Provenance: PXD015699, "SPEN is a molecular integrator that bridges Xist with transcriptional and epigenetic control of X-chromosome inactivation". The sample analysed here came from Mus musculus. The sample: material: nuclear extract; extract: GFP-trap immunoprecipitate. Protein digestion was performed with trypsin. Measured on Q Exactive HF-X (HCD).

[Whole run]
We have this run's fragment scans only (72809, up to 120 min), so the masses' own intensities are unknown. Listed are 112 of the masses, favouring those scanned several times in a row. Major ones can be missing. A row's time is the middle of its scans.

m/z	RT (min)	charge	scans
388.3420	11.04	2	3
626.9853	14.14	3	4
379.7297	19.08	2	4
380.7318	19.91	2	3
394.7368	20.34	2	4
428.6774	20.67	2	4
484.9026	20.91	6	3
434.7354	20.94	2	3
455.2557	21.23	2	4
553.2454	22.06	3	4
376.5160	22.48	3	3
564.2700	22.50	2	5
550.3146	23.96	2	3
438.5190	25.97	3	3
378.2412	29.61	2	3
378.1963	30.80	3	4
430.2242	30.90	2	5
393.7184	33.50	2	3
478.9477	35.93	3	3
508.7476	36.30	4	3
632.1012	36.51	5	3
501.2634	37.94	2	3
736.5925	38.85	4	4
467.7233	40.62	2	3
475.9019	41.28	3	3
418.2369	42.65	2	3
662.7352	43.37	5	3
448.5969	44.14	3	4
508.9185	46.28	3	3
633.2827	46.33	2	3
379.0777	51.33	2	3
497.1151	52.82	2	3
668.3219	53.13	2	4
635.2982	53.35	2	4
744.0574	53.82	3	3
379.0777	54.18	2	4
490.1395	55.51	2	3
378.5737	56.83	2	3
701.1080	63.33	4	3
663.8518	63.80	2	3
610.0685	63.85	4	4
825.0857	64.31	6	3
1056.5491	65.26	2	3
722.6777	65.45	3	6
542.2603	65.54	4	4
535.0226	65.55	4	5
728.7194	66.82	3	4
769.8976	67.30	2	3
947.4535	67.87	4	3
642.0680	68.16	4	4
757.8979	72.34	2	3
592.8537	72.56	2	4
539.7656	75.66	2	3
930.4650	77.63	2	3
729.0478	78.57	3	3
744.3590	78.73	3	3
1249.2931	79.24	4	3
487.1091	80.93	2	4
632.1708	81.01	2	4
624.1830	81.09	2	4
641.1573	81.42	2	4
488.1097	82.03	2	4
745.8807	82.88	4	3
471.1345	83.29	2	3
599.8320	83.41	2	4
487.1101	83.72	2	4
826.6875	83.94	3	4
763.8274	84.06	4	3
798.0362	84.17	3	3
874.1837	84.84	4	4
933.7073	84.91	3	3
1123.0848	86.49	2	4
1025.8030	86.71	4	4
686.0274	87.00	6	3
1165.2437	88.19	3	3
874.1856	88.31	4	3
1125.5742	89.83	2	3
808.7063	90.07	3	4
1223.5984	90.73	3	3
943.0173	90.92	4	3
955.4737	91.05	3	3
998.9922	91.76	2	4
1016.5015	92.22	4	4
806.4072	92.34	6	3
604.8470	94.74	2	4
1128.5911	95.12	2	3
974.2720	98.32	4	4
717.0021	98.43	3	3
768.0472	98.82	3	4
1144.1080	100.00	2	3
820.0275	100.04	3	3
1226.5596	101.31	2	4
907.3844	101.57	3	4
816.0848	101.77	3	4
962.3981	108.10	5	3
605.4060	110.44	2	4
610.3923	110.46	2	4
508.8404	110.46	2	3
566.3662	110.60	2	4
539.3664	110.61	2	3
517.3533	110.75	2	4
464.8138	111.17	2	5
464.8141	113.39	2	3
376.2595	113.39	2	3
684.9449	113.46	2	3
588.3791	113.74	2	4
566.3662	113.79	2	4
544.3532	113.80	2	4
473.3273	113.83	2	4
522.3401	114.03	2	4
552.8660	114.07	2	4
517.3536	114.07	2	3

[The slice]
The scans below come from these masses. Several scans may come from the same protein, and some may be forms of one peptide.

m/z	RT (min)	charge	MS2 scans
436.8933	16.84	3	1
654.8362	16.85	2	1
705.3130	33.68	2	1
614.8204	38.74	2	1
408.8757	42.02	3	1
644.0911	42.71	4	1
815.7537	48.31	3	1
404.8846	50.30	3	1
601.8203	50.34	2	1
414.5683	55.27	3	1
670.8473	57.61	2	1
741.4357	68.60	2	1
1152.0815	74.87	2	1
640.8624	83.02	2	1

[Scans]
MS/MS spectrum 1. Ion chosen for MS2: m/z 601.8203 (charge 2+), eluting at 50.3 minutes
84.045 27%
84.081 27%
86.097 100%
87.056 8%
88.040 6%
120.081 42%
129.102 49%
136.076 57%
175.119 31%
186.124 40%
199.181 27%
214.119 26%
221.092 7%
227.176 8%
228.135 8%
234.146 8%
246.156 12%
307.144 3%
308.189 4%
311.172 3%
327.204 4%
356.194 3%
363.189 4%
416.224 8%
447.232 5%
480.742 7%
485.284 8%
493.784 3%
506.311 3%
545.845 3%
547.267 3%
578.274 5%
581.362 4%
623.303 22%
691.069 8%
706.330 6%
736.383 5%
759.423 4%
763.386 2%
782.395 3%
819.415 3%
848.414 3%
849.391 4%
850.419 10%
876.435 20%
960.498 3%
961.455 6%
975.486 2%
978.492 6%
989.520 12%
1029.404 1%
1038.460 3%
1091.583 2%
Top candidate: NVIGLQMGTNR - confident
Peak annotations:
175.119 y1 +R
447.232 y4 +GTN
578.274 y5 +M
706.330 y6 +Q
819.415 y7 +L
876.435 y8 +G
989.520 y9 +I
214.119 b2 +NV
327.204 b3 +I
87.056 a1
186.124 a2
84.045 immonium Q-NH3
86.097 immonium L/I

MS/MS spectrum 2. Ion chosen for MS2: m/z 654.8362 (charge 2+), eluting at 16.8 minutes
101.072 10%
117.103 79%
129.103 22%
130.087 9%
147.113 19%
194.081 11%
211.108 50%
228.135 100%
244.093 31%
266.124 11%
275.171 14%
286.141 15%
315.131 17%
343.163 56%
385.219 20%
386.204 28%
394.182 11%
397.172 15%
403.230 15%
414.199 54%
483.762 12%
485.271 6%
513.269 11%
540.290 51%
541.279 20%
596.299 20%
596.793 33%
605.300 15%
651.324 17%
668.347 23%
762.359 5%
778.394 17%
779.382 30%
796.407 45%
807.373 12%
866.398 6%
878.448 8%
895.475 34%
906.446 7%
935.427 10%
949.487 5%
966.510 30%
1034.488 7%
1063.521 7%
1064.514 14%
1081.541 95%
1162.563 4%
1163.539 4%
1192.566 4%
Top candidate: VQDAVQQHQQK - confident
Peak annotations:
147.113 y1 +K
275.171 y2 +Q
403.230 y3 +Q
540.290 y4 +H
668.347 y5 +Q
796.407 y6 +Q
895.475 y7 +V
966.510 y8 +A
483.762 y8 2+
1081.541 y9 +D
541.279 y9 2+
605.300 y10 2+ +Q
228.135 b2 +VQ
343.163 b3 +D
414.199 b4 +A
513.269 b5 +V
906.446 b8 +QQH
1162.563 b10 +QQ
129.103 y1-H2O
130.087 y1-NH3
385.219 y3-H2O
386.204 y3-NH3
651.324 y5-NH3
779.382 y6-NH3
878.448 y7-NH3
949.487 y8-NH3
1063.521 y9-H2O
1064.514 y9-NH3
1192.566 y10-NH3
596.299 y10-H2O 2+
596.793 y10-NH3 2+
211.108 b2-NH3
397.172 b4-NH3
485.271 a5
244.093 int QD
266.124 int QH
286.141 int DAV
315.131 int QDA
394.182 int QQH
101.072 immonium Q

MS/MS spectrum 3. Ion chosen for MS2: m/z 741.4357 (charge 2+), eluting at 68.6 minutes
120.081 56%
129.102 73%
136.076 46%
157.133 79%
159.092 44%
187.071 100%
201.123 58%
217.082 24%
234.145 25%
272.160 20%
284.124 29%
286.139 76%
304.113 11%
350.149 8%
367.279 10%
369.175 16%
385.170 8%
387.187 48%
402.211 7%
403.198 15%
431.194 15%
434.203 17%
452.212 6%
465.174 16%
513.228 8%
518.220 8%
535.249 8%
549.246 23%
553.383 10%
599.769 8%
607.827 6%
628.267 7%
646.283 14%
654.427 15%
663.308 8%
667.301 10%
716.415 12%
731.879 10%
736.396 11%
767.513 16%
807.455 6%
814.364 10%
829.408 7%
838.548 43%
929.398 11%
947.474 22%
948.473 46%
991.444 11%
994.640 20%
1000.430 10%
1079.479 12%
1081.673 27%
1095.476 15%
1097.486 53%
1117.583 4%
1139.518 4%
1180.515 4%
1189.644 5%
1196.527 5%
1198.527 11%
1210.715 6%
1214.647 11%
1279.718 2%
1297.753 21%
Top candidate: VTASENLLLVVASR(+10) - tentative
Peak annotations:
654.427 y6
767.513 y7 +L
994.640 y9 +NL
201.123 b2 +VT
272.160 b3 +A
1210.715 b12
1297.753 b13 +S
1279.718 b13-H2O

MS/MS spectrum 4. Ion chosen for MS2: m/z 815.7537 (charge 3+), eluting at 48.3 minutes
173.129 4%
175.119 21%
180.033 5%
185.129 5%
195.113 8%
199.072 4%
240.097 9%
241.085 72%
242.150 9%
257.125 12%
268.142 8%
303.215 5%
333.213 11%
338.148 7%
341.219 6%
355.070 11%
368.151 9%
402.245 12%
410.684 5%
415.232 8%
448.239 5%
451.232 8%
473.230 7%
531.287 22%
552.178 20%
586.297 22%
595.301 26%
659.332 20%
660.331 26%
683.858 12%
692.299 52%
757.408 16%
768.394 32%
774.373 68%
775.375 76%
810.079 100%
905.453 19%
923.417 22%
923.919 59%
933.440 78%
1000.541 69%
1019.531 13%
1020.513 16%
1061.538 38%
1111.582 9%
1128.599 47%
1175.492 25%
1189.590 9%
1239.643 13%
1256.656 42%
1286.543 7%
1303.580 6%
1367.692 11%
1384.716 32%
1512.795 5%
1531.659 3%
Top candidate: QRYEDQLKQQQLLNEENLR - confident
Peak annotations:
175.119 y1 +R
402.245 y3 +NL
531.287 y4 +E
660.331 y5 +E
774.373 y6 +N
1000.541 y8 +LL
1128.599 y9 +Q
1256.656 y10 +Q
1384.716 y11 +Q
692.299 b5
410.684 b6 2+ +Q
933.440 b7 +L
1061.538 b8 +K
1189.590 b9 +Q
595.301 b9 2+
659.332 b10 2+ +Q
1111.582 y9-NH3
1367.692 y11-NH3
683.858 y11-H2O 2+
268.142 b2-NH3
586.297 b9-H2O 2+
810.079 p-NH3 3+
242.150 int QL
257.125 int QQ
341.219 int LLN

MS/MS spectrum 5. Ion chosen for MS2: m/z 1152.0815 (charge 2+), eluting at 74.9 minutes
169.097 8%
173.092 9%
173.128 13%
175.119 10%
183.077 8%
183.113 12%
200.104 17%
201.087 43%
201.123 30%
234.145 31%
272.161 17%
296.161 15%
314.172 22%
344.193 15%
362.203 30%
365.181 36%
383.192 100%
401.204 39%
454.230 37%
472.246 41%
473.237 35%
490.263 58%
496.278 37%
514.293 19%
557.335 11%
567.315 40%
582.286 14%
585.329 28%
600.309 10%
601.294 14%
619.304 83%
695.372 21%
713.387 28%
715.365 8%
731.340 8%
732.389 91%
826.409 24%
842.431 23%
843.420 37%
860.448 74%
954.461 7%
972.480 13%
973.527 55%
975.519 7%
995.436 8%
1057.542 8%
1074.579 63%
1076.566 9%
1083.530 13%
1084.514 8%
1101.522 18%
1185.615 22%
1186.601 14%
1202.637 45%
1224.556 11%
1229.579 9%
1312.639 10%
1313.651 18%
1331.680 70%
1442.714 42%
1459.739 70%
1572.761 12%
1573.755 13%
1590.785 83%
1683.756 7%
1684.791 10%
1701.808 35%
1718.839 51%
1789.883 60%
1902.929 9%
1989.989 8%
Top candidate: EALSLAQMQEQTLQLEQQSK - confident
Peak annotations:
234.145 y2 +SK
362.203 y3 +Q
490.263 y4 +Q
619.304 y5 +E
732.389 y6 +L
860.448 y7 +Q
973.527 y8 +L
1074.579 y9 +T
1202.637 y10 +Q
1331.680 y11 +E
1459.739 y12 +Q
1590.785 y13 +M
1718.839 y14 +Q
1789.883 y15 +A
1989.989 y17 +SL
201.087 b2 +EA
314.172 b3 +L
401.204 b4 +S
514.293 b5 +L
585.329 b6 +A
713.387 b7 +Q
972.480 b9 +MQ
1101.522 b10 +E
1229.579 b11 +Q
344.193 y3-H2O
472.246 y4-H2O
473.237 y4-NH3
601.294 y5-H2O
715.365 y6-NH3
842.431 y7-H2O
843.420 y7-NH3
1057.542 y9-NH3
1185.615 y10-NH3
1442.714 y12-NH3
1572.761 y13-H2O
1573.755 y13-NH3
1701.808 y14-NH3
183.077 b2-H2O
296.161 b3-H2O
383.192 b4-H2O
496.278 b5-H2O
567.315 b6-H2O
695.372 b7-H2O
826.409 b8-H2O
954.461 b9-H2O
173.092 a2
173.128 int LS-CO
183.113 int LS-H2O
200.104 int AQ
201.123 int LS
272.161 int ALS

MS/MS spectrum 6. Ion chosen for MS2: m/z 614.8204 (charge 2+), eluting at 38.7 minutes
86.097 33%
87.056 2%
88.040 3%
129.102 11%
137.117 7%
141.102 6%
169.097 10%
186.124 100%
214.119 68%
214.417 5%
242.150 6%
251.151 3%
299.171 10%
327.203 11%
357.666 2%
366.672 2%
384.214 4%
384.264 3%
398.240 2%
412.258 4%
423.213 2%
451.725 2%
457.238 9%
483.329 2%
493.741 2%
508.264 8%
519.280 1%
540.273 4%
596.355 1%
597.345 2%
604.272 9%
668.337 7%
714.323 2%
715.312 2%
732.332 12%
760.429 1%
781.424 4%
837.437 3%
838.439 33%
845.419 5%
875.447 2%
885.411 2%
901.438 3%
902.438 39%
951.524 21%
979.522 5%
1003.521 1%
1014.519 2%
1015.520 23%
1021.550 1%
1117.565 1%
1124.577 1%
Relative to scan 1, the neutral mass is about 26.00 Da heavier. Shared peaks include that scan's b2 and b3. Moved by the same mass: that scan's y5 to 604.272, y6 to 732.332, y7 to 845.419, y8 to 902.438, y9 to 1015.520.
Top candidate: NVIGLQM(ox)GTNR(+10) - confident
Peak annotations:
299.171 y2 +NR(+10)
457.238 y4 +GT
604.272 y5 +M(ox)
732.332 y6 +Q
366.672 y6 2+
845.419 y7 +L
423.213 y7 2+
902.438 y8 +G
451.725 y8 2+
1015.520 y9 +I
508.264 y9 2+
214.119 b2 +NV
327.203 b3 +I
540.273 y5-CH4SO
668.337 y6-CH4SO
714.323 y6-H2O
715.312 y6-NH3
357.666 y6-H2O 2+
781.424 y7-CH4SO
838.439 y8-CH4SO
885.411 y8-NH3
951.524 y9-CH4SO
87.056 a1
186.124 a2
242.150 int LQ
412.258 int IGLQ
86.097 immonium L/I

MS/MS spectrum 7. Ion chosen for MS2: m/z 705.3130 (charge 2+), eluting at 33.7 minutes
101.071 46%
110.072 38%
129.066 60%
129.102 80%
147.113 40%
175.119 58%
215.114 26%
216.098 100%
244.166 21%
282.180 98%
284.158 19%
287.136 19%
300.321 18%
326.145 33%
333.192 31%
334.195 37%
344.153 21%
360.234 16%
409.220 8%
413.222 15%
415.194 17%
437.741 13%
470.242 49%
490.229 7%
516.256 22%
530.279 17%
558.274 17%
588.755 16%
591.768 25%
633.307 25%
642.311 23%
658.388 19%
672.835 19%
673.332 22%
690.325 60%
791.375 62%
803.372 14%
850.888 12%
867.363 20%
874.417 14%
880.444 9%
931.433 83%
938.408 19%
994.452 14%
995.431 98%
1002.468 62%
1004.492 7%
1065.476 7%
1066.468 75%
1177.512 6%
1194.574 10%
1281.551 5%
Top candidate: GASQAGM(ox)TGYGMPR(+10) - confident
Peak annotations:
282.180 y2 +PR(+10)
413.222 y3 +M
470.242 y4 +G
633.307 y5 +Y
690.325 y6 +G
791.375 y7 +T
938.408 y8 +M(ox)
995.431 y9 +G
1066.468 y10 +A
1281.551 y12 +SQ
129.066 b2 +GA
216.098 b3 +S
344.153 b4 +Q
415.194 b5 +A
874.417 y8-CH4SO
931.433 y9-CH4SO
1002.468 y10-CH4SO
326.145 b4-H2O
101.071 a2
287.136 int ASQ

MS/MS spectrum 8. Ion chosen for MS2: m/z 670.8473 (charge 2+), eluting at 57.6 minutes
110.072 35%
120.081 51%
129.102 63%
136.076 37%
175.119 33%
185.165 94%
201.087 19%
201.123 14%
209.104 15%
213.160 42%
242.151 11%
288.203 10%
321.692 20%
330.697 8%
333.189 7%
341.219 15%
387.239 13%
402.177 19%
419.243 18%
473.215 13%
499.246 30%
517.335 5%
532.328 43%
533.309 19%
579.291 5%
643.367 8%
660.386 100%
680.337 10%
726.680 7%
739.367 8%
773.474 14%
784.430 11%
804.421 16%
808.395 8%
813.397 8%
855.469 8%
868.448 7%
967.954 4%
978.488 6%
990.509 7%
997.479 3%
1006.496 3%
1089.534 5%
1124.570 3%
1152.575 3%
Top candidate: no peptide assigned

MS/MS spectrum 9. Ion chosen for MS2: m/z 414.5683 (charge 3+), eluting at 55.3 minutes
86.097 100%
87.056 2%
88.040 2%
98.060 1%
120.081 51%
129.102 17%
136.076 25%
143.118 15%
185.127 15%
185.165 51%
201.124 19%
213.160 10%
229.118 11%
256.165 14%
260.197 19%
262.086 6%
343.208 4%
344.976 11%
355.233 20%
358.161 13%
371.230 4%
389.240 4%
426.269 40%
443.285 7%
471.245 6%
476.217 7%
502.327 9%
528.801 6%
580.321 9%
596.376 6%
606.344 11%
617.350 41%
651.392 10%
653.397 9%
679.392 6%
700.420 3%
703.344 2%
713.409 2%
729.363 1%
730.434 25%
Top candidate: TLM(ox)NLGGLAVAR(+10) - confident
Peak annotations:
185.127 y1 +R(+10)
256.165 y2 +A
355.233 y3 +V
426.269 y4 +A
596.376 y6 +GL
653.397 y7 +G
476.217 b4
703.344 b7 +LGG
86.097 immonium L/I
87.056 immonium N

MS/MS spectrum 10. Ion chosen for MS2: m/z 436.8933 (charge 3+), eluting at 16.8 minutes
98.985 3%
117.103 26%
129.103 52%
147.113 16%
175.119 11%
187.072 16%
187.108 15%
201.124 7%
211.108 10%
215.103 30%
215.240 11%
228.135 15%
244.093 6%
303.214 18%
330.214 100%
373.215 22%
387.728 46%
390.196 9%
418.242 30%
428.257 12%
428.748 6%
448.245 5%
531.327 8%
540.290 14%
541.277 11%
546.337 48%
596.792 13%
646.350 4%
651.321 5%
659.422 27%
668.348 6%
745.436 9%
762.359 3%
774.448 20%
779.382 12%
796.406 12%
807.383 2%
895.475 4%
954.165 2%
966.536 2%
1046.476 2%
The same neutral mass as scan 2, in a different charge state and at about the same time. The peaks in common include that scan's b2, y1, y4, y5, y6, y7 and y9 2+.
Top candidate: VQDAVQQHQQK - confident
Peak annotations:
147.113 y1 +K
540.290 y4 +HQQ
668.348 y5 +Q
796.406 y6 +Q
895.475 y7 +V
448.245 y7 2+
541.277 y9 2+ +DA
228.135 b2 +VQ
129.103 y1-H2O
651.321 y5-NH3
779.382 y6-NH3
390.196 y6-NH3 2+
596.792 y10-NH3 2+
211.108 b2-NH3

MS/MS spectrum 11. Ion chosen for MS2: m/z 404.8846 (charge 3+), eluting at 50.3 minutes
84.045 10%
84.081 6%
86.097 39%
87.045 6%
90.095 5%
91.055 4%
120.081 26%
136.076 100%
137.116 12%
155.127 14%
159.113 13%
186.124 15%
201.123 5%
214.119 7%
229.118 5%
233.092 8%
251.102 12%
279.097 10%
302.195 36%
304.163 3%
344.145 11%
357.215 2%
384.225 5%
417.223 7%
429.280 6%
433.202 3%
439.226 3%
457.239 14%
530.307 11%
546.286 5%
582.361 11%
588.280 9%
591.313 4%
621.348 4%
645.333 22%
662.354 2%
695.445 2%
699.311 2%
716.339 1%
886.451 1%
Against scan 1, the neutral mass is about 10.01 Da heavier. The peaks in common include that scan's b2. Shifted by that mass: that scan's y4 to 457.239, y5 to 588.280, y6 to 716.339, y8 to 886.451.
Top candidate: NVIGLQMGTNR(+10) - fairly confident
Peak annotations:
457.239 y4
588.280 y5 +M
716.339 y6 +Q
886.451 y8 +GL
214.119 b2 +NV
384.225 b4 +IG
439.226 y4-H2O
699.311 y6-NH3
186.124 a2
84.045 immonium Q-NH3
86.097 immonium L/I

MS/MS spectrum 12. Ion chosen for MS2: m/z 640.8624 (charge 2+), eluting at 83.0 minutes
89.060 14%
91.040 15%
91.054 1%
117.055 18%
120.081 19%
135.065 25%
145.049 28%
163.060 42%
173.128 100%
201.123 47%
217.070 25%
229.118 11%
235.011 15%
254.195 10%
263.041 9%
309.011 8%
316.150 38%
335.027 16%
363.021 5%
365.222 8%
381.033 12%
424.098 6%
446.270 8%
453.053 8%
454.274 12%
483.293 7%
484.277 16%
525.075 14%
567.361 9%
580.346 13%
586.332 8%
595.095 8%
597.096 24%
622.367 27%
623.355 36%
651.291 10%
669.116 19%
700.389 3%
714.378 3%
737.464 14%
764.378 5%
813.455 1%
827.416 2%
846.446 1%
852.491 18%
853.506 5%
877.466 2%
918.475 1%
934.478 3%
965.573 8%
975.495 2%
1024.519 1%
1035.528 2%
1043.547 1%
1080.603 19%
Top candidate: SLDLDGIIAEVK(+8) - confident
Peak annotations:
254.195 y2 +VK(+8)
454.274 y4 +AE
567.361 y5 +I
737.464 y7 +GI
852.491 y8 +D
965.573 y9 +L
483.293 y9 2+
1080.603 y10 +D
201.123 b2 +SL
316.150 b3 +D
173.128 a2

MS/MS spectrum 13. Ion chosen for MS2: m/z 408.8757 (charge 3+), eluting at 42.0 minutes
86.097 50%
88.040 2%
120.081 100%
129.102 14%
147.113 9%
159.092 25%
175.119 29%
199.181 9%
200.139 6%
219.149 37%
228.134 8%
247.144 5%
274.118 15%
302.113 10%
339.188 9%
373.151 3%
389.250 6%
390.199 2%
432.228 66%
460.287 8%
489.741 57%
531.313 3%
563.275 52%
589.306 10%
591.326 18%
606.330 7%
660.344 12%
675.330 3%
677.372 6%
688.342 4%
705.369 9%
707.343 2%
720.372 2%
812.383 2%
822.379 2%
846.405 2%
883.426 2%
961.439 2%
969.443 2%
Top candidate: VFDWASTSRR - confident
Peak annotations:
175.119 y1 +R
606.330 y5
677.372 y6 +A
339.188 y6 2+
432.228 y7 2+ +W
489.741 y8 2+ +D
563.275 y9 2+ +F
247.144 b2 +VF
589.306 y5-NH3
660.344 y6-NH3
219.149 a2
274.118 int DW-CO
302.113 int DW
373.151 int DWA
88.040 immonium D
120.081 immonium F
159.092 immonium W

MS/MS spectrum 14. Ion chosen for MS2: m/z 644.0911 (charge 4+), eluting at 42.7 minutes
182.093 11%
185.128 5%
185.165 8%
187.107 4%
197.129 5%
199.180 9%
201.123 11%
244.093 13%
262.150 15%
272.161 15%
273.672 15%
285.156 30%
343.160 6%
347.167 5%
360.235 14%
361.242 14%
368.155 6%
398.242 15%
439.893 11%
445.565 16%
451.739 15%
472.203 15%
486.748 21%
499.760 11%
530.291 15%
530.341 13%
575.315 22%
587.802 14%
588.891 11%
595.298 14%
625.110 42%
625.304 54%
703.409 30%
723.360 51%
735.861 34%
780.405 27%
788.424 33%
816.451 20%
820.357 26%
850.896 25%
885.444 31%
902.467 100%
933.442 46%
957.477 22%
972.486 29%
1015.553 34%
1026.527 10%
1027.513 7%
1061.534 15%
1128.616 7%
Relative to scan 4, the neutral mass is about 128.10 Da heavier. Shared peaks include that scan's b7, b8 and b9 2+. Moved by the same mass: that scan's y3 to 530.341 (y4 here), y5 to 788.424 (y6 here), y6 to 902.467 (y7 here).
Top candidate: QRYEDQLKQQQLLNEENLRK - confident
Peak annotations:
530.341 y4
788.424 y6 +EE
902.467 y7 +N
451.739 y7 2+
1015.553 y8 +L
820.357 b6
933.442 b7 +L
1061.534 b8 +K
595.298 b9 2+ +Q
439.893 b10 3+ +Q
723.360 b11 2+ +Q
885.444 y7-NH3

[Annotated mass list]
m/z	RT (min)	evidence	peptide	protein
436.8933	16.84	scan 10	VQDAVQQHQQK	Atad3a
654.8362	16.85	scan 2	VQDAVQQHQQK	Atad3a
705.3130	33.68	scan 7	GASQAGM(ox)TGYGMPR(+10)	Tagln2 (or a close relative)
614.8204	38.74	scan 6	NVIGLQM(ox)GTNR(+10)	Tagln2
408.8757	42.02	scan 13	VFDWASTSRR	Atad3a
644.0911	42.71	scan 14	QRYEDQLKQQQLLNEENLRK	Atad3a
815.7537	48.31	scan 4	QRYEDQLKQQQLLNEENLR	Atad3a
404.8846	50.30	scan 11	NVIGLQMGTNR(+10)	Tagln2
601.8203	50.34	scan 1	NVIGLQMGTNR	Tagln2
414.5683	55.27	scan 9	TLM(ox)NLGGLAVAR(+10)	Tagln2
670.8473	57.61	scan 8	unknown	-
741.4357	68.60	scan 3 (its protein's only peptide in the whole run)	VTASENLLLVVASR(+10) (only a guess)	Lrp2, if the peptide is right (rests on one peptide)
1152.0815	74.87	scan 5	EALSLAQMQEQTLQLEQQSK	Atad3a
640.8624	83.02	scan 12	SLDLDGIIAEVK(+8)	-

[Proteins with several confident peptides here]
- Scans 1, 6, 7, 9 and 11: 3 peptides of Transgelin-2 (Tagln2, Q9WVA4). These scans cover residues 128-139 and 172-196 of its 199 residues. 1 of the peptides could also come from a close relative.
- Scans 2, 4, 5, 10, 13 and 14: 5 peptides of ATPase family AAA domain-containing protein 3A (Atad3a, Q925I1). These scans cover residues 72-91, 138-157, 394-403 and 557-567 of its 591 residues.